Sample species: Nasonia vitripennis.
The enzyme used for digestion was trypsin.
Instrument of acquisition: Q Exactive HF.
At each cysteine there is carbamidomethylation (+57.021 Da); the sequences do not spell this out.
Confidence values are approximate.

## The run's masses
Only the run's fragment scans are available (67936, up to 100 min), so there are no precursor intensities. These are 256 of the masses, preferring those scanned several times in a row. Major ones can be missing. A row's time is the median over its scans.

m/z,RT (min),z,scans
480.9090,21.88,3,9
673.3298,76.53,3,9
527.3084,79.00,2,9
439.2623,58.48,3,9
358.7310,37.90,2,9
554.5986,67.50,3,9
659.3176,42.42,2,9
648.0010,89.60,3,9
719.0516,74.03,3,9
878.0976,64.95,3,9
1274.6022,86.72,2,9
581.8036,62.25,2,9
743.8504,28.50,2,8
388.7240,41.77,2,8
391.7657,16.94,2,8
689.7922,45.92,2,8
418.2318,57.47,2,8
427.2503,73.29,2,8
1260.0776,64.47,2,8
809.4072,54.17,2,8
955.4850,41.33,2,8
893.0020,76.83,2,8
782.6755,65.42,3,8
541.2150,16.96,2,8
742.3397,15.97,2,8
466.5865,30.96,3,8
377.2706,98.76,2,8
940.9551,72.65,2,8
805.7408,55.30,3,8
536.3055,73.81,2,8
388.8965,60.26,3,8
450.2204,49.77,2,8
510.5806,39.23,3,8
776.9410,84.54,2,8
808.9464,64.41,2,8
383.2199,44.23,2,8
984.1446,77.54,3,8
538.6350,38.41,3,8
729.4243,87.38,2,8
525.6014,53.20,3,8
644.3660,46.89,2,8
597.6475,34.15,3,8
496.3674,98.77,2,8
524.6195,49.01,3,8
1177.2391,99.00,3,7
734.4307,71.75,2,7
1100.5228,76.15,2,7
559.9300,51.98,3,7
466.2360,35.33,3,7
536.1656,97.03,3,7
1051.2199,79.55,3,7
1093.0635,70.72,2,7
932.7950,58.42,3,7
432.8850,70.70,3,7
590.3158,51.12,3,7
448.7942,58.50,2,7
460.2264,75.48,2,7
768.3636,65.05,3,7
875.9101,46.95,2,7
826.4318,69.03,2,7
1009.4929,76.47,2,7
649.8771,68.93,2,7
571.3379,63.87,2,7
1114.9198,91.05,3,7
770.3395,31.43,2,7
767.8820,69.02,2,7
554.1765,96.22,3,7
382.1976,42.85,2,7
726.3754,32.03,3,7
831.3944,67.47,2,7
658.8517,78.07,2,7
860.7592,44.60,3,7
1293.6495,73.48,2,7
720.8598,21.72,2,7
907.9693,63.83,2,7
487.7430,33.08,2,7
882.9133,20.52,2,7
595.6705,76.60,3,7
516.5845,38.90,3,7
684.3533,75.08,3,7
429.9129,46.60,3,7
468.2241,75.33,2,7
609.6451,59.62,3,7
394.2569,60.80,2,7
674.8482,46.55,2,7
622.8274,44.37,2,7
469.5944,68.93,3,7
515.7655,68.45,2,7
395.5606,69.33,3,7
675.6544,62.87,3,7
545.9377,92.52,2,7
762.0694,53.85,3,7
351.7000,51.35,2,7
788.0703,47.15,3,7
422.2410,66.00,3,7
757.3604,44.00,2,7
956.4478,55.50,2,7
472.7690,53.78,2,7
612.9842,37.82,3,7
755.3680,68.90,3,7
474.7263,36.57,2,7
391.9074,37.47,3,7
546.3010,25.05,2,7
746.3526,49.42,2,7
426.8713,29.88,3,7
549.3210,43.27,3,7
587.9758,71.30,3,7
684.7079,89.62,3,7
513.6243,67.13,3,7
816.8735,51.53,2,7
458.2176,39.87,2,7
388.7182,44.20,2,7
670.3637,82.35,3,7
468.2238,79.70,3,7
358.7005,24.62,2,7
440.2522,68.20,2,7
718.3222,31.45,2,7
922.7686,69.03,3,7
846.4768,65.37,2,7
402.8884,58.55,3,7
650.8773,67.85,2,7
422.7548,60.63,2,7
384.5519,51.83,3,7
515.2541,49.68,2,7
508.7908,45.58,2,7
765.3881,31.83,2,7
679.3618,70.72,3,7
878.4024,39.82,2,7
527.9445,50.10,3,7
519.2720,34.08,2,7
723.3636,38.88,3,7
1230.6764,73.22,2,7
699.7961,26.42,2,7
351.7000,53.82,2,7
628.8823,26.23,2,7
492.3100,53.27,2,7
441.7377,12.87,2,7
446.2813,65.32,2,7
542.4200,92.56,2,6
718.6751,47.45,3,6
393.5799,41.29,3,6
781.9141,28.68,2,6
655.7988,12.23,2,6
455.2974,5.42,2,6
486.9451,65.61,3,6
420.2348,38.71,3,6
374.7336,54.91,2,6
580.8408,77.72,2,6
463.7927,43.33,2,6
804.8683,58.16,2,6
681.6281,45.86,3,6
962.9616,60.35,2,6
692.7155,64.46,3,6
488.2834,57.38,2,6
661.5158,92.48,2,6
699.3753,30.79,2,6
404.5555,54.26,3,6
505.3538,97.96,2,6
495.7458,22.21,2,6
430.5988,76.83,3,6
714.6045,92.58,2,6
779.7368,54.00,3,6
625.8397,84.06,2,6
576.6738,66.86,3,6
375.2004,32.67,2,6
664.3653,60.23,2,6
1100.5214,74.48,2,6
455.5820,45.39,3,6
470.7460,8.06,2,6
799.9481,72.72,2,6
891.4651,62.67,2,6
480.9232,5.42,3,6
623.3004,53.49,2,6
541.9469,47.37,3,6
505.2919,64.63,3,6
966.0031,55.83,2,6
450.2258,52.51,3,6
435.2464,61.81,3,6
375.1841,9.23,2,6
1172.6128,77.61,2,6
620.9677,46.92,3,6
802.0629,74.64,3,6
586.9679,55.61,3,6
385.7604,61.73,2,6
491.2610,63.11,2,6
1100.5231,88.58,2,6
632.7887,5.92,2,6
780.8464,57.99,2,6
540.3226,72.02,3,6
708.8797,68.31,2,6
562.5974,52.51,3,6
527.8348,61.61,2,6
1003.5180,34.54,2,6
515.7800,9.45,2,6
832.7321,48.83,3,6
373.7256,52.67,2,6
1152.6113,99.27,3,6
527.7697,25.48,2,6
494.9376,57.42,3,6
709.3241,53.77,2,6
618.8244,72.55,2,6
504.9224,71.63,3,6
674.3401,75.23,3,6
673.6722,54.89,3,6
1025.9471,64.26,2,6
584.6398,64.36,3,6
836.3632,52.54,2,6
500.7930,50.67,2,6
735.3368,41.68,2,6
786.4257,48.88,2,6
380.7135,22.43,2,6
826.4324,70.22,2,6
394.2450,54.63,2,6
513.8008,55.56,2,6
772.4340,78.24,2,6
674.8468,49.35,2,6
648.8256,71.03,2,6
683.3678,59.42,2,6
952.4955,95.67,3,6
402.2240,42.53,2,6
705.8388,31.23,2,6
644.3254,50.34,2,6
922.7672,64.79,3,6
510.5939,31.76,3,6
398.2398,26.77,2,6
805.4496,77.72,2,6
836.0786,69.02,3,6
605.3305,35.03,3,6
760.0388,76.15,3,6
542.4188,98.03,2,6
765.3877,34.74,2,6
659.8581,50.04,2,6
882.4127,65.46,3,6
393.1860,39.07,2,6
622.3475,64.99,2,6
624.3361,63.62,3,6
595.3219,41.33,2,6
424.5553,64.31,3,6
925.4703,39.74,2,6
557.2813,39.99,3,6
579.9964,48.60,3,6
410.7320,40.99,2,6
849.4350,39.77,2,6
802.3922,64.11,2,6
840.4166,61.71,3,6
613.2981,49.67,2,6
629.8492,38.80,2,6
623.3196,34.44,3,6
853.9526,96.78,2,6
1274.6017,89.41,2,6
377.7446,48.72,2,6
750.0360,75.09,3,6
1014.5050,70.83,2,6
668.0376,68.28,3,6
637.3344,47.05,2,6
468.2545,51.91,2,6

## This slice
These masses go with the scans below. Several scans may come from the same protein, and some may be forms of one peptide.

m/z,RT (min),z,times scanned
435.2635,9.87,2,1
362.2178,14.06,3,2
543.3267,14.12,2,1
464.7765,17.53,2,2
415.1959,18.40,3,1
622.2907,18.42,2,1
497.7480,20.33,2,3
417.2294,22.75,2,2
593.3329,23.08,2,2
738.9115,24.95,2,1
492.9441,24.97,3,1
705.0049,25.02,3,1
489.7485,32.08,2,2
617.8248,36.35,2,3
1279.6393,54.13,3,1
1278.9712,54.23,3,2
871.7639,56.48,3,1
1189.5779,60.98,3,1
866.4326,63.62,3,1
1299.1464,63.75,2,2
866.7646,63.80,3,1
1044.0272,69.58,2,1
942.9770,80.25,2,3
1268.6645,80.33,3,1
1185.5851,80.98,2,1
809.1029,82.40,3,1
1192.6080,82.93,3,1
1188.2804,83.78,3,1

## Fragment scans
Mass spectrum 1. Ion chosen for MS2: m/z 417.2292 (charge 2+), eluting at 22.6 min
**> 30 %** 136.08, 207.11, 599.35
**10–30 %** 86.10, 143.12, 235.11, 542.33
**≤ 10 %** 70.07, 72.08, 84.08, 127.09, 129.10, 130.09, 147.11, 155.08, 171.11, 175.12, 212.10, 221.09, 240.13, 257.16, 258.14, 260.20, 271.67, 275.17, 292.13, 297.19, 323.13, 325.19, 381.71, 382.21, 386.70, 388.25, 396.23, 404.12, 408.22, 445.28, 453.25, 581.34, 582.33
Assignments:
147.11 → y1 +K
275.17 → y2 +Q
388.25 → y3 +L
445.28 → y4 +G
542.33 → y5 +P
271.67 → y5²⁺
599.35 → y6 +G
381.71 → y7²⁺ +Y
235.11 → b2 +AY
292.13 → b3 +G
129.10 → y1-H2O
130.09 → y1-NH3
257.16 → y2-H2O
258.14 → y2-NH3
582.33 → y6-NH3
207.11 → a2
408.22 → parent-H2O²⁺
127.09 → GP-CO internal
143.12 → GL-CO internal
155.08 → GP internal
171.11 → GL internal
212.10 → GPG internal
221.09 → YG internal
325.19 → GPGL internal
396.23 → PGLQ internal
70.07 → Imm-P
84.08 → Imm-K-NH3
86.10 → Imm-L/I
136.08 → Imm-Y
Hits:
* AYGPGLQK - firm

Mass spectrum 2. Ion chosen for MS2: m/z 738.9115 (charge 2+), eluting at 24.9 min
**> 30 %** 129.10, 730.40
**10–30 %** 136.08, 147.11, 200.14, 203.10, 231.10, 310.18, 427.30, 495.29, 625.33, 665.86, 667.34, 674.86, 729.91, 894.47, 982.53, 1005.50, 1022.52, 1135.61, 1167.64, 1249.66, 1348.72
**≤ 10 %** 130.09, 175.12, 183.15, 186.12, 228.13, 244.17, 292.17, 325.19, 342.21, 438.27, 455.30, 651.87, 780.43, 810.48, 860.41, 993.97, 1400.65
Assignments:
147.11 → y1 +K
310.18 → y2 +Y
438.27 → y3 +K
495.29 → y4 +G
667.34 → y6 +GD
780.43 → y7 +I
894.47 → y8 +N
1022.52 → y9 +Q
1135.61 → y10 +I
1249.66 → y11 +N
625.33 → y11²⁺
1348.72 → y12 +V
674.86 → y12²⁺
342.21 → b3 +KVN
455.30 → b4 +I
810.48 → b7 +QNI
982.53 → b9 +GD
665.86 → b12²⁺ +GKY
129.10 → y1-H2O
130.09 → y1-NH3
292.17 → y2-H2O
1005.50 → y9-NH3
325.19 → b3-NH3
427.30 → a4
729.91 → parent-H2O²⁺
730.40 → parent-NH3²⁺
186.12 → GK internal
200.14 → NI-CO internal
228.13 → NI internal
136.08 → Imm-Y
Hits:
* KVNIQNIGDGKYK - firm

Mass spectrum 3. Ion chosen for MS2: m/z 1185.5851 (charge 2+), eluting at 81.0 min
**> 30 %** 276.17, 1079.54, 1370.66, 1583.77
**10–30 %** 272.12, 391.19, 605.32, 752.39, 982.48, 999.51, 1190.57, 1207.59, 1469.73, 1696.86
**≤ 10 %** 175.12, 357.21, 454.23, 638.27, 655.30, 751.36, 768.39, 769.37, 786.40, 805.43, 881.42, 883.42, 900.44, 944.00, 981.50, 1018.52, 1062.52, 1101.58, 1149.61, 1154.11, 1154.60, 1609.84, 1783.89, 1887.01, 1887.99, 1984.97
Assignments:
175.12 → y1 +R
276.17 → y2 +T
391.19 → y3 +D
605.32 → y5 +TI
752.39 → y6 +F
982.48 → y8 +TE
1079.54 → y9 +P
1207.59 → y10 +Q
1370.66 → y11 +Y
1469.73 → y12 +V
1583.77 → y13 +N
1696.86 → y14 +L
1783.89 → y15 +S
1984.97 → y17 +SN
272.12 → b3 +VDG
786.40 → b8
900.44 → b9 +N
999.51 → b10 +V
1190.57 → y10-NH3
454.23 → b5-H2O
655.30 → b7-H2O
768.39 → b8-H2O
769.37 → b8-NH3
883.42 → b9-NH3
981.50 → b10-H2O
Hits:
* VDGLSNSLNVYQPTEFTIDTR via the M+1 peak - firm

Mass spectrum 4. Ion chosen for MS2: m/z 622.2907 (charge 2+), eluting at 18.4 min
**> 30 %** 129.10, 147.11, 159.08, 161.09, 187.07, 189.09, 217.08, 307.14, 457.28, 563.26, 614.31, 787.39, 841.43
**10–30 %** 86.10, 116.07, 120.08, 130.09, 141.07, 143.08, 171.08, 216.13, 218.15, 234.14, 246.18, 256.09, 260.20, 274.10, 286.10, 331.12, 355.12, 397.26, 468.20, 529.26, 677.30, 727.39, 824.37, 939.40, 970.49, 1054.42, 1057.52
Assignments:
147.11 → y1 +K
260.20 → y2 +I
397.26 → y3 +H
614.31 → y5 +GC
727.39 → y6 +I
841.43 → y7 +N
970.49 → y8 +E
1057.52 → y9 +S
529.26 → y9²⁺
187.07 → b2 +GE
274.10 → b3 +S
129.10 → y1-H2O
130.09 → y1-NH3
256.09 → b3-H2O
159.08 → a2
217.08 → ES internal
331.12 → SEN internal
355.12 → GCH internal
86.10 → Imm-L/I
Hits:
* GESENIGCHIK - firm
Likely co-fragmented peptide: STDDFNGAQCK [z=2] - b2 189.09, y2 307.14, y5 563.26, y6 677.30, y7 824.37, y8 939.40, y9 1054.42

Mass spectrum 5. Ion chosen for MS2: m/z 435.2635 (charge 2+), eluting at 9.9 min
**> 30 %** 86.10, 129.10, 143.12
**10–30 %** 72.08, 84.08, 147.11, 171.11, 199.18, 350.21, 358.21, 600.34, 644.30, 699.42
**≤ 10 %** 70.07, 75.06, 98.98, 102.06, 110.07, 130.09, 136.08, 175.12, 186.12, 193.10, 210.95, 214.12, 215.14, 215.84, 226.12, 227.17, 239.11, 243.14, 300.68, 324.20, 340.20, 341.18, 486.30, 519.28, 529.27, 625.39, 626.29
Assignments:
147.11 → y1 +K
358.21 → y3 +PN
486.30 → y4 +K
600.34 → y5 +N
300.68 → y5²⁺
699.42 → y6 +V
350.21 → y6²⁺
171.11 → b2 +GI
129.10 → y1-H2O
130.09 → y1-NH3
340.20 → y3-H2O
341.18 → y3-NH3
143.12 → a2
186.12 → VN-CO internal
214.12 → VN internal
70.07 → Imm-P
72.08 → Imm-V
84.08 → Imm-K-NH3
86.10 → Imm-L/I
Hits:
* GIVNKPNK - firm

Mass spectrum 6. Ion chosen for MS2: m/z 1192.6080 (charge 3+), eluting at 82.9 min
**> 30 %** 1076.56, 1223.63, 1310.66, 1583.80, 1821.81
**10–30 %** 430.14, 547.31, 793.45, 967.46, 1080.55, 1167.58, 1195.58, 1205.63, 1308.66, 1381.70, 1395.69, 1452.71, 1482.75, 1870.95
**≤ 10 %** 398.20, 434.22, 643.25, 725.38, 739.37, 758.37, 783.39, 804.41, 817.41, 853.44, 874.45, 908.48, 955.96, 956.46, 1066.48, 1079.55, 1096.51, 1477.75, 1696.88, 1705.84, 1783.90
Assignments:
434.22 → y4
547.31 → y5 +I
793.45 → y7 +FV
908.48 → y8 +D
1076.56 → y10 +PA
1223.63 → y11 +F
1310.66 → y12 +S
1381.70 → y13 +A
1482.75 → y14 +T
1583.80 → y15 +T
1696.88 → y16 +I
1783.90 → y17 +S
1870.95 → y18 +S
1096.51 → b10
1195.58 → b11 +V
1308.66 → b12 +L
1395.69 → b13 +S
1452.71 → b14 +G
1705.84 → b17 +PGV
853.44 → b17²⁺
1205.63 → y11-H2O
783.39 → y15-H2O²⁺
1167.58 → a11
430.14 → PGCD internal
Hits:
* VEPGCDPNKVVLSGPGVSSITTASFPADFVIDTAK - firm

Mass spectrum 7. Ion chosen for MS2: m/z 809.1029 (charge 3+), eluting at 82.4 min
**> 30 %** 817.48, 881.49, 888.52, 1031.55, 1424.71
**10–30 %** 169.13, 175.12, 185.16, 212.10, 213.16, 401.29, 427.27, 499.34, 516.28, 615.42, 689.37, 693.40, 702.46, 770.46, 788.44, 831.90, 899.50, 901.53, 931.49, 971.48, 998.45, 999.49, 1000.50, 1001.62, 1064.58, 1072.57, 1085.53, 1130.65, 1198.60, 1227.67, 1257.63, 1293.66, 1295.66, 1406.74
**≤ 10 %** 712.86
Assignments:
1031.55 → y10
516.28 → y10²⁺
1227.67 → y12 +PV
693.40 → b6
971.48 → b8 +YD
1085.53 → b9 +N
1198.60 → b10 +I
1295.66 → b11 +P
931.49 → b17-H2O²⁺
Hits:
* HTIDILYDNIPVPGSPFSVNVK - good

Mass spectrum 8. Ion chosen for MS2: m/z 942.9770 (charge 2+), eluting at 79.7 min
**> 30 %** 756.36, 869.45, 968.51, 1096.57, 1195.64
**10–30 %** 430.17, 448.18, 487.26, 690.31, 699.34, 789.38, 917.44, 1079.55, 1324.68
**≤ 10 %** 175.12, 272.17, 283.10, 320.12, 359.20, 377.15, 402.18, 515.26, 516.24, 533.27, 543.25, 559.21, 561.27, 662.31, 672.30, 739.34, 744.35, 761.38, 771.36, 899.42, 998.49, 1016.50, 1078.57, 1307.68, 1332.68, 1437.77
Assignments:
175.12 → y1 +R
272.17 → y2 +P
359.20 → y3 +S
487.26 → y4 +Q
699.34 → y6 +PD
756.36 → y7 +G
869.45 → y8 +L
968.51 → y9 +V
1096.57 → y10 +Q
1195.64 → y11 +V
1324.68 → y12 +E
1437.77 → y13 +L
448.18 → b5
561.27 → b6 +L
690.31 → b7 +E
789.38 → b8 +V
917.44 → b9 +Q
1016.50 → b10 +V
739.34 → y7-NH3
1078.57 → y10-H2O
1079.55 → y10-NH3
430.17 → b5-H2O
543.25 → b6-H2O
672.30 → b7-H2O
771.36 → b8-H2O
899.42 → b9-H2O
998.49 → b10-H2O
533.27 → a6
662.31 → a7
761.38 → a8
320.12 → FGD internal
377.15 → GFGD internal
Hits:
* AGFGDLEVQVLGPDQSPR - firm

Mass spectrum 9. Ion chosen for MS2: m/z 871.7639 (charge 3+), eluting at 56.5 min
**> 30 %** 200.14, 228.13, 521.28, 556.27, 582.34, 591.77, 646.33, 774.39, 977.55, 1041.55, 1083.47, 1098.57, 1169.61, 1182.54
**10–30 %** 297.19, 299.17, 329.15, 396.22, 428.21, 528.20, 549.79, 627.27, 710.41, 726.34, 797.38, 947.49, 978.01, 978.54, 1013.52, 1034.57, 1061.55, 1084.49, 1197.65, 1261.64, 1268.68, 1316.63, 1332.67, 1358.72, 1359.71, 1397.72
Assignments:
646.33 → y5
774.39 → y6 +Q
1041.55 → y9 +PGL
521.28 → y9²⁺
1098.57 → y10 +G
549.79 → y10²⁺
1261.64 → y11 +Y
1332.67 → y12 +A
228.13 → b2 +VQ
299.17 → b3 +A
428.21 → b4 +E
556.27 → b5 +Q
1083.47 → b10
1182.54 → b11 +V
582.34 → y5-CH4SO
977.55 → y9-CH4SO
1034.57 → y10-CH4SO
1268.68 → y12-CH4SO
200.14 → a2
329.15 → QAE internal
396.22 → PGLQ internal
528.20 → PNDSN internal
627.27 → PNDSNV internal
Hits:
* VQAEQPNDSNVVAYGPGLQPQM(ox)VR - firm

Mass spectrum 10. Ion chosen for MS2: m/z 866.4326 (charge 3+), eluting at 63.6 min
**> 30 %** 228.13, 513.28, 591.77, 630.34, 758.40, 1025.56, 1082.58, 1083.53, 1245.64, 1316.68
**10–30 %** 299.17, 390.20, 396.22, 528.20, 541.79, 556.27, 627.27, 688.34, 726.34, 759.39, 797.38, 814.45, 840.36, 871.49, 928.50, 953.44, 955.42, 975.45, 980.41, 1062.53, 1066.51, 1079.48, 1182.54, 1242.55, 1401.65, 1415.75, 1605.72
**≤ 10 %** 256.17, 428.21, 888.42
Against scan 9, this peptide measures about 15.99 Da lighter. The peaks in common include scan 9's b2, b3, b4, b5 and b11. Moved by the same mass, divided by the ion's charge: scan 9's y5 to 630.34, y6 to 758.40, y9 to 1025.56, y9²⁺ to 513.28, y10 to 1082.58.
Assignments:
630.34 → y5
758.40 → y6 +Q
871.49 → y7 +L
928.50 → y8 +G
1025.56 → y9 +P
513.28 → y9²⁺
1082.58 → y10 +G
541.79 → y10²⁺
1245.64 → y11 +Y
1316.68 → y12 +A
1415.75 → y13 +V
228.13 → b2 +VQ
299.17 → b3 +A
428.21 → b4 +E
556.27 → b5 +Q
1182.54 → b11
396.22 → PGLQ internal
627.27 → PNDSNV internal
Hits:
* VQAEQPNDSNVVAYGPGLQPQMVR - firm

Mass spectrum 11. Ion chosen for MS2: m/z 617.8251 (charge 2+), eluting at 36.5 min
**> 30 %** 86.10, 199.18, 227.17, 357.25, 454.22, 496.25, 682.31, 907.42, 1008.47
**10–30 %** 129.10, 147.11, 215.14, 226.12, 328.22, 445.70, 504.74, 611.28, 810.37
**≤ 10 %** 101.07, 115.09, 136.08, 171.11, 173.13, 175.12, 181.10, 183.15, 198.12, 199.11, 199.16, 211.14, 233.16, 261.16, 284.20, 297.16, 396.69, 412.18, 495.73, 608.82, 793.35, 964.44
Assignments:
175.12 → y1 +R
496.25 → y4 +GTY
611.28 → y5 +D
682.31 → y6 +A
810.37 → y7 +Q
907.42 → y8 +P
454.22 → y8²⁺
1008.47 → y9 +T
504.74 → y9²⁺
227.17 → b2 +II
328.22 → b3 +T
793.35 → y7-NH3
396.69 → y7-H2O²⁺
445.70 → y8-NH3²⁺
495.73 → y9-H2O²⁺
199.18 → a2
608.82 → parent-H2O²⁺
171.11 → TP-CO internal
181.10 → TP-H2O internal
198.12 → PQ-CO internal
199.11 → TP internal
215.14 → IT internal
226.12 → PQ internal
297.16 → PQA internal
412.18 → PQAD internal
86.10 → Imm-L/I
101.07 → Imm-Q
136.08 → Imm-Y
Hits:
* IITPQADGTYR - firm

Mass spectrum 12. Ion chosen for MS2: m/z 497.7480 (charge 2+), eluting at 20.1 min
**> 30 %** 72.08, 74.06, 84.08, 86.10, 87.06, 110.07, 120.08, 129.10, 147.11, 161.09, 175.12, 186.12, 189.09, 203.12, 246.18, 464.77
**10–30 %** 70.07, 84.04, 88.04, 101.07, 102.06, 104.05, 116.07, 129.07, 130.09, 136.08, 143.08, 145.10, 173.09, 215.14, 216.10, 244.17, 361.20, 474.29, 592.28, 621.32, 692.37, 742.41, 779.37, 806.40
Assignments:
147.11 → y1 +K
246.18 → y2 +V
361.20 → y3 +D
474.29 → y4 +L
621.32 → y5 +M(ox)
692.37 → y6 +A
806.40 → y7 +N
189.09 → b2 +TS
129.10 → y1-H2O
130.09 → y1-NH3
74.06 → a1
161.09 → a2
72.08 → Imm-V
84.08 → Imm-K-NH3
86.10 → Imm-L/I
87.06 → Imm-N
88.04 → Imm-D
104.05 → Imm-M
Hits:
* TSNAM(ox)LDVK - firm

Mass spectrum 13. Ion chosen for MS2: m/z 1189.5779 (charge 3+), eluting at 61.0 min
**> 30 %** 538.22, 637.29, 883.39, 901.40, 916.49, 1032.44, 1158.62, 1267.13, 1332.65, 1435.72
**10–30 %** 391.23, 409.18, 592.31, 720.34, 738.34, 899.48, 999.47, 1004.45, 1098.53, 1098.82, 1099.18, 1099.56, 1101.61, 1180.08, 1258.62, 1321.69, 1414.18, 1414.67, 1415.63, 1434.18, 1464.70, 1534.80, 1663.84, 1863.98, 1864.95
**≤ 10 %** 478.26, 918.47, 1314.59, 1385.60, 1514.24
Assignments:
391.23 → y3 +PFK
478.26 → y4 +S
592.31 → y5 +N
916.49 → y8 +PVQ
1101.61 → y10 +GK
1158.62 → y11 +G
1321.69 → y12 +Y
1435.72 → y13 +N
1534.80 → y14 +V
1663.84 → y15 +E
1863.98 → y17 +TV
1267.13 → y25²⁺
1332.65 → y26²⁺ +M
1414.18 → y27²⁺ +Y
1464.70 → y28²⁺ +T
1514.24 → y29²⁺ +V
1098.53 → y31³⁺ +HE
409.18 → b4
538.22 → b5 +E
637.29 → b6 +V
738.34 → b7 +T
901.40 → b8 +Y
1032.44 → b9 +M
1314.59 → b12 +PGQ
1385.60 → b13 +A
1258.62 → y25-NH3²⁺
720.34 → b7-H2O
883.39 → b8-H2O
1414.67 → b28-NH3²⁺
1004.45 → a9
Hits:
* DGVHEVTYMPGQAGSTATVEVNYGGKPVQNSPFK via the M+2 peak - firm

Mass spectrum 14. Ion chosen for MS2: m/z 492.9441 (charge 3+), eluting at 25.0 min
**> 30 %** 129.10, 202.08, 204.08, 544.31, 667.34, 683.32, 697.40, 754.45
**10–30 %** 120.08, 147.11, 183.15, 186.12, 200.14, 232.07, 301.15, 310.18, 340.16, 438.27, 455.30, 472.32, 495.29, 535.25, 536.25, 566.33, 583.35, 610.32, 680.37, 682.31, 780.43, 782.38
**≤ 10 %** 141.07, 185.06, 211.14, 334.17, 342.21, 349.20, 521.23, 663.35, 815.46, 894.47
Same neutral mass as scan 2, in a different charge state and at about the same time. Shared peaks include that scan's b4, y1, y2, y3, y4, y6, y7 and y8.
Assignments:
147.11 → y1 +K
310.18 → y2 +Y
438.27 → y3 +K
495.29 → y4 +G
610.32 → y5 +D
667.34 → y6 +G
334.17 → y6²⁺
780.43 → y7 +I
894.47 → y8 +N
342.21 → b3 +KVN
455.30 → b4 +I
583.35 → b5 +Q
697.40 → b6 +N
349.20 → b6²⁺
129.10 → y1-H2O
211.14 → b2-NH3
566.33 → b5-NH3
680.37 → b6-NH3
186.12 → GK internal
301.15 → DGK internal
Hits:
* KVNIQNIGDGKYK - firm

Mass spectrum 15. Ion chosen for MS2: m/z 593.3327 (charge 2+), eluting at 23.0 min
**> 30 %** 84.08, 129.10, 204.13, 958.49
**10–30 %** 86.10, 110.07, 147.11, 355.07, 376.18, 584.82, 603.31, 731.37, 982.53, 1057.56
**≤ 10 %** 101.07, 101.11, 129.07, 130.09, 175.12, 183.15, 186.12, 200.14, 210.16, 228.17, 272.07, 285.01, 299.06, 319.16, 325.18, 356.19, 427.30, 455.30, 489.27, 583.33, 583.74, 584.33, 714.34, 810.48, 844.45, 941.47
Relative to scan 2, the neutral mass is about 291.16 Da lighter. Recurring here: scan 2's b4, b7, b9 and y1. Shifted by that mass: that scan's y4 to 204.13 (y2 here), y6 to 376.18 (y4 here), y7 to 489.27 (y5 here), y8 to 603.31 (y6 here), y9 to 731.37 (y7 here).
Assignments:
147.11 → y1 +K
204.13 → y2 +G
319.16 → y3 +D
376.18 → y4 +G
489.27 → y5 +I
603.31 → y6 +N
731.37 → y7 +Q
844.45 → y8 +I
958.49 → y9 +N
1057.56 → y10 +V
228.17 → b2 +KV
455.30 → b4 +NI
810.48 → b7 +QNI
982.53 → b9 +GD
129.10 → y1-H2O
130.09 → y1-NH3
186.12 → y2-H2O
714.34 → y7-NH3
941.47 → y9-NH3
210.16 → b2-H2O
325.18 → b3-NH3
101.11 → a1
427.30 → a4
584.82 → parent-NH3²⁺
356.19 → NIQ internal
84.08 → Imm-K-NH3
86.10 → Imm-L/I
101.07 → Imm-Q
Hits:
* KVNIQNIGDGK - firm

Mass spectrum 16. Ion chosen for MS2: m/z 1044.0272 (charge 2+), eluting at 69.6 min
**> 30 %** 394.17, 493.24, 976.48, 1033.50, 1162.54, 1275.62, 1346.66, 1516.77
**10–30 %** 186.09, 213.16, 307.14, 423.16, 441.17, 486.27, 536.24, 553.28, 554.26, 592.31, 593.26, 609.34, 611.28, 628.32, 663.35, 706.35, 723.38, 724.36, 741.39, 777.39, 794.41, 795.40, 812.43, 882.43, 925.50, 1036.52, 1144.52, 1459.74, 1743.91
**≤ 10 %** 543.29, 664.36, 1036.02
Assignments:
307.14 → y2 +CK
394.17 → y3 +S
493.24 → y4 +V
592.31 → y5 +V
663.35 → y6 +A
976.48 → y9 +PSE
1033.50 → y10 +G
1162.54 → y11 +E
1275.62 → y12 +I
1346.66 → y13 +A
1459.74 → y14 +L
1516.77 → y15 +G
186.09 → b2 +NA
741.39 → b9
812.43 → b10 +A
1144.52 → y11-H2O
441.17 → b6-NH3
553.28 → b7-H2O
554.26 → b7-NH3
611.28 → b8-NH3
723.38 → b9-H2O
724.36 → b9-NH3
794.41 → b10-H2O
795.40 → b10-NH3
Hits:
* NAGTGGLGLAIEGPSEAVVSCK - firm

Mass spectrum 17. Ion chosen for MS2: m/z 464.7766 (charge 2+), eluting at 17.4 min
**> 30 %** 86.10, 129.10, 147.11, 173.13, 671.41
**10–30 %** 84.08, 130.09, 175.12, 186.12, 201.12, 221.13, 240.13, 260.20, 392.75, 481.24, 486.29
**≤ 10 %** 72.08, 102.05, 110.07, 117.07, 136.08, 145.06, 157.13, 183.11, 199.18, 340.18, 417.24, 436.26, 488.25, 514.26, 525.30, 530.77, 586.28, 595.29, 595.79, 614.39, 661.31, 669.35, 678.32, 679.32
Assignments:
147.11 → y1 +K
260.20 → y2 +I
486.29 → y4 +PE
614.39 → y5 +K
671.41 → y6 +G
392.75 → y7²⁺ +I
436.26 → y8²⁺ +S
145.06 → b2 +GS
669.35 → b7
129.10 → y1-H2O
130.09 → y1-NH3
240.13 → b3-H2O
117.07 → a2
173.13 → SI-CO internal
183.11 → SI-H2O internal
186.12 → GK internal
201.12 → SI internal
340.18 → PEI internal
84.08 → Imm-K-NH3
86.10 → Imm-L/I
102.05 → Imm-E
Hits:
* GSIGKPEIK - firm

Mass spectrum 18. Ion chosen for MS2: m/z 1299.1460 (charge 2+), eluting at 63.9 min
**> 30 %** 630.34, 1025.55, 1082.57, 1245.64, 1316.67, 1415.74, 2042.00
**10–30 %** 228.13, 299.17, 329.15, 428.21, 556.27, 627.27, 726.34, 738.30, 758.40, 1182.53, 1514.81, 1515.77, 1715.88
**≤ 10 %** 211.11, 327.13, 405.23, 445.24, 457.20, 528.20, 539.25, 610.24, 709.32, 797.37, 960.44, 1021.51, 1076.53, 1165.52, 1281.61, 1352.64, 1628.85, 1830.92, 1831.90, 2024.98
The same neutral mass as scan 10, at another charge and at about the same time. The peaks in common include scan 10's b11, y5, y6, y9, y10, y11, y12 and y13.
Assignments:
405.23 → y3 +MVR
630.34 → y5 +PQ
758.40 → y6 +Q
1025.55 → y9 +PGL
1082.57 → y10 +G
1245.64 → y11 +Y
1316.67 → y12 +A
1415.74 → y13 +V
1514.81 → y14 +V
1628.85 → y15 +N
1715.88 → y16 +S
1830.92 → y17 +D
2042.00 → y19 +PN
1021.51 → y19²⁺
228.13 → b2 +VQ
299.17 → b3 +A
428.21 → b4 +E
556.27 → b5 +Q
1182.53 → b11
1281.61 → b12 +V
1352.64 → b13 +A
2024.98 → y19-NH3
1076.53 → y20-H2O²⁺
211.11 → b2-NH3
539.25 → b5-NH3
1165.52 → b11-NH3
327.13 → PND internal
329.15 → QAE internal
457.20 → QAEQ internal
528.20 → PNDSN internal
627.27 → PNDSNV internal
Hits:
* VQAEQPNDSNVVAYGPGLQPQMVR - firm

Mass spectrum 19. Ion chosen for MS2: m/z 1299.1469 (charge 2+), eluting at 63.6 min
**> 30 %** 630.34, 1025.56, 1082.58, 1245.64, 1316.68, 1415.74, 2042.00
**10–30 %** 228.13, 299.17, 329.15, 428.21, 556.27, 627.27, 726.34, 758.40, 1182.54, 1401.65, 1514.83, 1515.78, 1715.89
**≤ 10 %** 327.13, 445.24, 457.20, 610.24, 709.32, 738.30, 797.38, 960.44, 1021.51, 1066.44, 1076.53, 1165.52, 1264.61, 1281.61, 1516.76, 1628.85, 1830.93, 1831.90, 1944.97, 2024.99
Same precursor as scan 18 and at about the same time. The peaks in common include scan 18's y12, y13, y14, y15, y16, y17, y19 and y19²⁺.
Assignments:
630.34 → y5
758.40 → y6 +Q
1025.56 → y9 +PGL
1082.58 → y10 +G
1245.64 → y11 +Y
1316.68 → y12 +A
1415.74 → y13 +V
1514.83 → y14 +V
1628.85 → y15 +N
1715.89 → y16 +S
1830.93 → y17 +D
2042.00 → y19 +PN
1021.51 → y19²⁺
228.13 → b2 +VQ
299.17 → b3 +A
428.21 → b4 +E
556.27 → b5 +Q
1182.54 → b11
1281.61 → b12 +V
2024.99 → y19-NH3
1076.53 → y20-H2O²⁺
1066.44 → b10-NH3
1165.52 → b11-NH3
327.13 → PND internal
329.15 → QAE internal
457.20 → QAEQ internal
627.27 → PNDSNV internal
Hits:
* VQAEQPNDSNVVAYGPGLQPQMVR - firm

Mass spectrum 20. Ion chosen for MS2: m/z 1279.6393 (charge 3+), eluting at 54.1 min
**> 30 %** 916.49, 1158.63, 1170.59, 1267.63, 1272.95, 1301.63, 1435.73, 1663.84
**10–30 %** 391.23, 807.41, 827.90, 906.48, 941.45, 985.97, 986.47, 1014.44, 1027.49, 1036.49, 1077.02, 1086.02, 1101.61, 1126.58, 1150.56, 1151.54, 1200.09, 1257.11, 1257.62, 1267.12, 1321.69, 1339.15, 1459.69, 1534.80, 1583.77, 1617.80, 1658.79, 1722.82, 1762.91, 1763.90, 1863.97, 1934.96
Assignments:
391.23 → y3 +PFK
916.49 → y8
1101.61 → y10 +GK
1158.63 → y11 +G
1321.69 → y12 +Y
1435.73 → y13 +N
1534.80 → y14 +V
1663.84 → y15 +E
1762.91 → y16 +V
1863.97 → y17 +T
1267.12 → y25²⁺
807.41 → b7
906.48 → b8 +V
1170.59 → b10 +TY
1301.63 → b11 +M
1583.77 → b14 +PGQ
827.90 → b15²⁺ +A
985.97 → b19²⁺
1036.49 → b20²⁺ +T
1086.02 → b21²⁺ +V
1150.56 → b22²⁺ +E
1200.09 → b23²⁺ +V
1257.11 → b24²⁺ +N
1459.69 → b28²⁺
941.45 → b18-H2O²⁺
1027.49 → b20-H2O²⁺
1077.02 → b21-H2O²⁺
1272.95 → parent-NH3³⁺
986.47 → b19²⁺ 13C
1257.62 → b24²⁺ 13C
1267.63 → y25²⁺ 13C
1763.90 → y16 13C
Hits:
* IRDGVHEVTYMPGQAGSTATVEVNYGGKPVQNSPFK via the M+3 peak - good

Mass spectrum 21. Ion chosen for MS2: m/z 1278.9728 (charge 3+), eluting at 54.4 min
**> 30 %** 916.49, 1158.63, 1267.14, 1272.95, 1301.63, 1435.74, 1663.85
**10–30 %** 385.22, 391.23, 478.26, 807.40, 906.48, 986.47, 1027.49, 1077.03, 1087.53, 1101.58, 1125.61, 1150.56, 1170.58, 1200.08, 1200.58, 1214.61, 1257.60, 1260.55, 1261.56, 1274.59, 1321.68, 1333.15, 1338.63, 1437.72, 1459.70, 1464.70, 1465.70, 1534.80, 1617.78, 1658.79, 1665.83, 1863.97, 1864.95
Assignments:
391.23 → y3 +PFK
478.26 → y4 +S
916.49 → y8
1101.58 → y10 +GK
1158.63 → y11 +G
1321.68 → y12 +Y
1435.74 → y13 +N
1534.80 → y14 +V
1663.85 → y15 +E
1863.97 → y17 +TV
1267.14 → y25²⁺
1464.70 → y28²⁺ +TYM
385.22 → b3 +IRD
807.40 → b7
906.48 → b8 +V
1170.58 → b10 +TY
1301.63 → b11 +M
1150.56 → b22²⁺
1200.08 → b23²⁺ +V
1338.63 → b25²⁺ +NY
1459.70 → b28²⁺ +GGK
1027.49 → b20-H2O²⁺
1077.03 → b21-H2O²⁺
1272.95 → parent-NH3³⁺
1200.58 → b23²⁺ 13C
Hits:
* IRDGVHEVTYMPGQAGSTATVEVNYGGKPVQNSPFK via the M+1 peak - good

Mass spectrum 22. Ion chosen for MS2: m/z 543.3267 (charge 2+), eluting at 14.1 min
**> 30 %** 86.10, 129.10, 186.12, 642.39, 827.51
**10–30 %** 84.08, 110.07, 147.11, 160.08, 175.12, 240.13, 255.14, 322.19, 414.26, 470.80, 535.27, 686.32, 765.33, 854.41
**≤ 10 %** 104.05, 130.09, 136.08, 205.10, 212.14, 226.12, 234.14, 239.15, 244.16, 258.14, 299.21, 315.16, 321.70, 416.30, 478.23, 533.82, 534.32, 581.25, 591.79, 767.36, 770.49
Assignments:
175.12 → y1 +R
416.30 → y3 +IK
642.39 → y5 +PE
321.70 → y5²⁺
770.49 → y6 +K
827.51 → y7 +G
414.26 → y7²⁺
470.80 → y8²⁺ +I
258.14 → b3 +GSI
315.16 → b4 +G
240.13 → b3-H2O
533.82 → parent-H2O²⁺
534.32 → parent-NH3²⁺
186.12 → GK internal
299.21 → IGK internal
84.08 → Imm-K-NH3
86.10 → Imm-L/I
Hits:
* GSIGKPEIKR via the M+1 peak - firm

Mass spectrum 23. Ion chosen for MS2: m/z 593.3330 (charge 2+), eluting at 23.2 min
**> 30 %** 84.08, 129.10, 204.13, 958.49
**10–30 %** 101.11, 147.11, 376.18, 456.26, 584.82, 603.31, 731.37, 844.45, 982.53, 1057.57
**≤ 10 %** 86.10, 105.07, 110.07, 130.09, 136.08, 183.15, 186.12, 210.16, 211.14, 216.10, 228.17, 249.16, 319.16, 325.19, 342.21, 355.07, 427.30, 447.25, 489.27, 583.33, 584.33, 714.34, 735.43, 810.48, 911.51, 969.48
Same precursor as scan 15 and at about the same time. The peaks in common include that scan's y3, y4, y5, y6, y7, y8, y9 and y10.
Assignments:
147.11 → y1 +K
204.13 → y2 +G
319.16 → y3 +D
376.18 → y4 +G
489.27 → y5 +I
603.31 → y6 +N
731.37 → y7 +Q
844.45 → y8 +I
958.49 → y9 +N
1057.57 → y10 +V
228.17 → b2 +KV
342.21 → b3 +N
810.48 → b7
982.53 → b9 +GD
129.10 → y1-H2O
130.09 → y1-NH3
186.12 → y2-H2O
714.34 → y7-NH3
210.16 → b2-H2O
211.14 → b2-NH3
325.19 → b3-NH3
101.11 → a1
584.33 → parent-H2O²⁺
584.82 → parent-NH3²⁺
84.08 → Imm-K-NH3
86.10 → Imm-L/I
Hits:
* KVNIQNIGDGK - firm

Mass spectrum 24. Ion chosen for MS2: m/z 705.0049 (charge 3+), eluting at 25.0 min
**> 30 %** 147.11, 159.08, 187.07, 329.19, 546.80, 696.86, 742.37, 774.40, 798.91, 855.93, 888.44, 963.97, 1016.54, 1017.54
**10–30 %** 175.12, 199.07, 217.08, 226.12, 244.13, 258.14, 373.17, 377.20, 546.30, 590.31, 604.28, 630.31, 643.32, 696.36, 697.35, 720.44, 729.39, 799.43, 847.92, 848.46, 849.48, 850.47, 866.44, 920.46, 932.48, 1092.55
Against scan 4, the neutral mass is about 869.43 Da heavier. Recurring here: scan 4's b2 and y1. Moved by the same mass, divided by the ion's charge: scan 4's y9²⁺ to 963.97 (y18²⁺ here).
Assignments:
147.11 → y1 +K
377.20 → y3 +TE
590.31 → y6 +GGV
774.40 → y8 +PS
888.44 → y9 +N
1016.54 → y10 +K
742.37 → y14²⁺
798.91 → y15²⁺ +I
855.93 → y16²⁺ +N
963.97 → y18²⁺ +SE
187.07 → b2 +GE
258.14 → y2-H2O
604.28 → b11-H2O²⁺
159.08 → a2
199.07 → ES-H2O internal
217.08 → ES internal
1017.54 → y10 13C
Hits:
* GESENIGCHIKNPSGGVTEK - firm

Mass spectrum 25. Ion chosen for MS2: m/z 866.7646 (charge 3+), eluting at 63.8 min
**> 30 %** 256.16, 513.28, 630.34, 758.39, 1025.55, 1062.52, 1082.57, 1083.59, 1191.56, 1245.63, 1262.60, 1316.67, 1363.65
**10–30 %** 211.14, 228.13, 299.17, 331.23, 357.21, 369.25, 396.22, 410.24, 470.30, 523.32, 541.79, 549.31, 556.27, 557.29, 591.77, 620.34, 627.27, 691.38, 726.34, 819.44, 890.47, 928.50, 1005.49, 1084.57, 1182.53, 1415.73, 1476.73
Assignments:
630.34 → y5
758.39 → y6 +Q
928.50 → y8 +GL
1025.55 → y9 +P
513.28 → y9²⁺
1082.57 → y10 +G
541.79 → y10²⁺
1245.63 → y11 +Y
1316.67 → y12 +A
1415.73 → y13 +V
228.13 → b2 +VQ
299.17 → b3 +A
556.27 → b5 +EQ
1182.53 → b11
396.22 → PGLQ internal
627.27 → PNDSNV internal
Hits:
* VQAEQPNDSNVVAYGPGLQPQMVR via the M+1 peak - good

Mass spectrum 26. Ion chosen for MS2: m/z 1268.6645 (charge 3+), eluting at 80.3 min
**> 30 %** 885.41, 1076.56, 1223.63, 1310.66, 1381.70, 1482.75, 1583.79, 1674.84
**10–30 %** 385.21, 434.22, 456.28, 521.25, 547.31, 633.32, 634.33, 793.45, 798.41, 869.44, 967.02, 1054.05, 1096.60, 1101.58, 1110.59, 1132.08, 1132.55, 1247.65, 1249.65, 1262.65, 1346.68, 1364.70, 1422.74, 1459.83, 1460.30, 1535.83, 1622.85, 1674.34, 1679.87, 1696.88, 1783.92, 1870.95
Assignments:
434.22 → y4
547.31 → y5 +I
793.45 → y7 +FV
1076.56 → y10 +PAD
1223.63 → y11 +F
1310.66 → y12 +S
1381.70 → y13 +A
1482.75 → y14 +T
1583.79 → y15 +T
1696.88 → y16 +I
1783.92 → y17 +S
1870.95 → y18 +S
1674.34 → y33²⁺
456.28 → b4
885.41 → b8
1422.74 → b13
1535.83 → b14 +L
1622.85 → b15 +S
1679.87 → b16 +G
967.02 → b19²⁺ +PGV
1054.05 → b21²⁺ +SS
1110.59 → b22²⁺ +I
1101.58 → b22-H2O²⁺
1262.65 → parent-NH3³⁺
1674.84 → y33²⁺ 13C
Hits:
* VKVEPGCDPNKVVLSGPGVSSITTASFPADFVIDTAK via the M+1 peak - firm

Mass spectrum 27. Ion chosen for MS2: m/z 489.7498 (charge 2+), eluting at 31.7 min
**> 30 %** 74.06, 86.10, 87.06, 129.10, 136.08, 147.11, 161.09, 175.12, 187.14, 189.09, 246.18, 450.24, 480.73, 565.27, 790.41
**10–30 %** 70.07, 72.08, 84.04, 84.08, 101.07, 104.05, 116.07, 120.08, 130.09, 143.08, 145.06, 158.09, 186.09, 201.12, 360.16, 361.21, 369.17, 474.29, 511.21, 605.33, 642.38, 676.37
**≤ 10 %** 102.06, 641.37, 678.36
Relative to scan 12, the neutral mass is about 16.00 Da lighter. Shared peaks include that scan's b2, y1, y2, y3 and y4. Shifted by that mass: that scan's y5 to 605.33, y6 to 676.37, y7 to 790.41.
Assignments:
147.11 → y1 +K
246.18 → y2 +V
361.21 → y3 +D
474.29 → y4 +L
605.33 → y5 +M
676.37 → y6 +A
790.41 → y7 +N
189.09 → b2 +TS
129.10 → y1-H2O
130.09 → y1-NH3
74.06 → a1
161.09 → a2
158.09 → NA-CO internal
186.09 → NA internal
360.16 → MLD internal
72.08 → Imm-V
84.08 → Imm-K-NH3
86.10 → Imm-L/I
87.06 → Imm-N
104.05 → Imm-M
Hits:
* TSNAMLDVK - firm

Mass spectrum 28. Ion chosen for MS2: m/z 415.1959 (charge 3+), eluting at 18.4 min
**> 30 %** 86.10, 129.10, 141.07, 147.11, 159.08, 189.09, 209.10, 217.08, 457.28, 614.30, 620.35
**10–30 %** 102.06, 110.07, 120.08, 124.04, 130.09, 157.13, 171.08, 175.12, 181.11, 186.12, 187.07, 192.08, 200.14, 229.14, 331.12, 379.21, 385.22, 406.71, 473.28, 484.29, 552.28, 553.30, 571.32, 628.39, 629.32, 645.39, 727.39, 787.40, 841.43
Same neutral mass as scan 4, in a different charge state and at about the same time. Shared peaks include scan 4's b2, y1, y5, y6 and y7.
Assignments:
147.11 → y1 +K
614.30 → y5
727.39 → y6 +I
841.43 → y7 +N
187.07 → b2 +GE
129.10 → y1-H2O
130.09 → y1-NH3
159.08 → a2
331.12 → SEN internal
86.10 → Imm-L/I
102.06 → Imm-E
110.07 → Imm-H
Hits:
* GESENIGCHIK - firm
Likely co-fragmented peptide: IRDVSTDPAAAK [z=3] - b3 385.22, y5 457.28, b4 484.29, b5 571.32, b7 787.40

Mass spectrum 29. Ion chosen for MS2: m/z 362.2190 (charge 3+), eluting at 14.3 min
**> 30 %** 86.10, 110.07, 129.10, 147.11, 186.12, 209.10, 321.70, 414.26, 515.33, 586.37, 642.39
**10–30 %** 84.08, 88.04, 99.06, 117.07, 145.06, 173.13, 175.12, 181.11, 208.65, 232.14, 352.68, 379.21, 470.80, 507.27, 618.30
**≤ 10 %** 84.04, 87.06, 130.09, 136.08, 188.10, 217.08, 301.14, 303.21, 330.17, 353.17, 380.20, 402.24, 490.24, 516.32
Relative to scan 17, the neutral mass is about 156.10 Da heavier. Recurring here: that scan's b2. Moved by the same mass, divided by the ion's charge: scan 17's y1 to 303.21 (y2 here), y4 to 642.39 (y5 here), y7²⁺ to 470.80 (y8²⁺ here).
Assignments:
175.12 → y1 +R
303.21 → y2 +K
208.65 → y3²⁺ +I
642.39 → y5 +PE
321.70 → y5²⁺
414.26 → y7²⁺ +GK
470.80 → y8²⁺ +I
145.06 → b2 +GS
117.07 → a2
84.04 → Imm-E-H2O
84.08 → Imm-K-NH3
86.10 → Imm-L/I
Hits:
* GSIGKPEIKR - firm

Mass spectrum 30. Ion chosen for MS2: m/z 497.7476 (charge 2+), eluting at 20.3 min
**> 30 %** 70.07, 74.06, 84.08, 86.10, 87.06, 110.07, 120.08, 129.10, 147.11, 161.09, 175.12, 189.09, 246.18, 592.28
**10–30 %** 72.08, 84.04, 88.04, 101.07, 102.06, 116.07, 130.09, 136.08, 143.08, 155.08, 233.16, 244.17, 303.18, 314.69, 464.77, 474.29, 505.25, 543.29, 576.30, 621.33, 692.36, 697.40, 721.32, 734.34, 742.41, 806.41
Same precursor as scan 12 and at about the same time. The peaks in common include scan 12's b2, y1, y2, y4, y5, y6 and y7.
Assignments:
147.11 → y1 +K
246.18 → y2 +V
474.29 → y4 +LD
621.33 → y5 +M(ox)
692.36 → y6 +A
806.41 → y7 +N
189.09 → b2 +TS
129.10 → y1-H2O
130.09 → y1-NH3
742.41 → y7-CH4SO
74.06 → a1
161.09 → a2
72.08 → Imm-V
84.08 → Imm-K-NH3
86.10 → Imm-L/I
87.06 → Imm-N
88.04 → Imm-D
Hits:
* TSNAM(ox)LDVK - firm

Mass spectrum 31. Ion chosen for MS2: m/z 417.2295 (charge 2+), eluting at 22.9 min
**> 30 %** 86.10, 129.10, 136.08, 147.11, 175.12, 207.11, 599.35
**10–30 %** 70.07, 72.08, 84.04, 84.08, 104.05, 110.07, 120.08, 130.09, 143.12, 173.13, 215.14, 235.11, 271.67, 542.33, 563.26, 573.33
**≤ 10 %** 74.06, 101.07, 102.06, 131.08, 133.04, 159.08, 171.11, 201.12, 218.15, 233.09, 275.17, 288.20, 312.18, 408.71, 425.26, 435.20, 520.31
Same precursor as scan 1 and at about the same time. Shared peaks include that scan's b2, y1, y2, y5, y5²⁺ and y6.
Assignments:
147.11 → y1 +K
275.17 → y2 +Q
542.33 → y5 +PGL
271.67 → y5²⁺
599.35 → y6 +G
235.11 → b2 +AY
129.10 → y1-H2O
130.09 → y1-NH3
207.11 → a2
408.71 → parent-NH3²⁺
143.12 → GL-CO internal
171.11 → GL internal
70.07 → Imm-P
84.04 → Imm-Q-NH3
84.08 → Imm-K-NH3
86.10 → Imm-L/I
101.07 → Imm-Q
136.08 → Imm-Y
Hits:
* AYGPGLQK - good

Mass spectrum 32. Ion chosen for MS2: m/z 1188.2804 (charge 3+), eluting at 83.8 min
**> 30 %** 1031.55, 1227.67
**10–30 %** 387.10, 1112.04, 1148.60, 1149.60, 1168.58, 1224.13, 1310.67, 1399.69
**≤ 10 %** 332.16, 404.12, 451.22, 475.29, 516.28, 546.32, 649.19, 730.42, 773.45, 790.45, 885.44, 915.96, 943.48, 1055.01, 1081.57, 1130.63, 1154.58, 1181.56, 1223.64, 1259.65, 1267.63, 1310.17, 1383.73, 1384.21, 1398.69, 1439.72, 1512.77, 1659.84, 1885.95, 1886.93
Compared with scan 7, this peptide measures about 1137.53 Da heavier. Recurring here: that scan's y10, y10²⁺ and y12.
Assignments:
546.32 → y5
790.45 → y7 +PF
1031.55 → y10 +PGS
516.28 → y10²⁺
1130.63 → y11 +V
1227.67 → y12 +P
451.22 → b4
915.96 → b16²⁺
1055.01 → b18²⁺ +YD
1112.04 → b19²⁺ +N
1168.58 → b20²⁺ +I
332.16 → b3-H2O
Hits:
* VSYTPFEEGKHTIDILYDNIPVPGSPFSVNVK - good

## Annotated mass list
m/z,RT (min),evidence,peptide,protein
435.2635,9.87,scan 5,GIVNKPNK,Calponin-homology (CH) domain-containing protein (A0A7M7LQ93)
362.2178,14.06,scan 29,GSIGKPEIKR,Calponin-homology (CH) domain-containing protein (A0A7M7LQ93)
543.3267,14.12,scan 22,GSIGKPEIKR via the M+1 peak,Calponin-homology (CH) domain-containing protein (A0A7M7LQ93)
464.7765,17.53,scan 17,GSIGKPEIK,Calponin-homology (CH) domain-containing protein (A0A7M7LQ93)
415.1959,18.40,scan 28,GESENIGCHIK,Calponin-homology (CH) domain-containing protein (A0A7M7LQ93)
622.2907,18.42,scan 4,GESENIGCHIK,Calponin-homology (CH) domain-containing protein (A0A7M7LQ93)
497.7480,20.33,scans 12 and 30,TSNAM(ox)LDVK,Calponin-homology (CH) domain-containing protein (A0A7M7LQ93)
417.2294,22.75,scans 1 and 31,AYGPGLQK,Calponin-homology (CH) domain-containing protein (A0A7M7LQ93)
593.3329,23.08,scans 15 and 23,KVNIQNIGDGK,Calponin-homology (CH) domain-containing protein (A0A7M7LQ93)
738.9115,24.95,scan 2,KVNIQNIGDGKYK,Calponin-homology (CH) domain-containing protein (A0A7M7LQ93)
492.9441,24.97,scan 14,KVNIQNIGDGKYK,Calponin-homology (CH) domain-containing protein (A0A7M7LQ93)
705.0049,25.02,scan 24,GESENIGCHIKNPSGGVTEK,Calponin-homology (CH) domain-containing protein (A0A7M7LQ93)
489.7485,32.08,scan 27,TSNAMLDVK,Calponin-homology (CH) domain-containing protein (A0A7M7LQ93)
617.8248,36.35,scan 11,IITPQADGTYR,Calponin-homology (CH) domain-containing protein (A0A7M7LQ93)
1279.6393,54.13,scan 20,IRDGVHEVTYMPGQAGSTATVEVNYGGKPVQNSPFK via the M+3 peak,Calponin-homology (CH) domain-containing protein (A0A7M7LQ93)
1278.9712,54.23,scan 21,IRDGVHEVTYMPGQAGSTATVEVNYGGKPVQNSPFK via the M+1 peak,Calponin-homology (CH) domain-containing protein (A0A7M7LQ93)
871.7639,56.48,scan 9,VQAEQPNDSNVVAYGPGLQPQM(ox)VR,Calponin-homology (CH) domain-containing protein (A0A7M7LQ93)
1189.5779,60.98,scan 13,DGVHEVTYMPGQAGSTATVEVNYGGKPVQNSPFK via the M+2 peak,Calponin-homology (CH) domain-containing protein (A0A7M7LQ93)
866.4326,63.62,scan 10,VQAEQPNDSNVVAYGPGLQPQMVR,Calponin-homology (CH) domain-containing protein (A0A7M7LQ93)
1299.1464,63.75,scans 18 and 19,VQAEQPNDSNVVAYGPGLQPQMVR,Calponin-homology (CH) domain-containing protein (A0A7M7LQ93)
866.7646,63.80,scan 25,VQAEQPNDSNVVAYGPGLQPQMVR via the M+1 peak,Calponin-homology (CH) domain-containing protein (A0A7M7LQ93)
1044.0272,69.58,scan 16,NAGTGGLGLAIEGPSEAVVSCK,Calponin-homology (CH) domain-containing protein (A0A7M7LQ93)
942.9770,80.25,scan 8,AGFGDLEVQVLGPDQSPR,Calponin-homology (CH) domain-containing protein (A0A7M7LQ93)
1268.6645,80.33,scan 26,VKVEPGCDPNKVVLSGPGVSSITTASFPADFVIDTAK via the M+1 peak,Calponin-homology (CH) domain-containing protein (A0A7M7LQ93)
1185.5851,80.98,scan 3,VDGLSNSLNVYQPTEFTIDTR via the M+1 peak,Calponin-homology (CH) domain-containing protein (A0A7M7LQ93)
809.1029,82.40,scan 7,HTIDILYDNIPVPGSPFSVNVK,Calponin-homology (CH) domain-containing protein (A0A7M7LQ93)
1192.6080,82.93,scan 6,VEPGCDPNKVVLSGPGVSSITTASFPADFVIDTAK,Calponin-homology (CH) domain-containing protein (A0A7M7LQ93)
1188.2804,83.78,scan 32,VSYTPFEEGKHTIDILYDNIPVPGSPFSVNVK,Calponin-homology (CH) domain-containing protein (A0A7M7LQ93)

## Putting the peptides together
- Scans 1, 2, 3, 4, 5, 6, 7, 8, 9, 10, 11, 12, 13, 14, 15, 16, 17, 18, 19, 20, 21, 22, 23, 24, 25, 26, 27, 28, 29, 30, 31 and 32: 20 peptides of Calponin-homology (CH) domain-containing protein (A0A7M7LQ93). These scans cover residues 863-883, 890-952, 962-977, 984-1005, 1042-1065, 1079-1087 and 1093-1206 of its 2242 residues.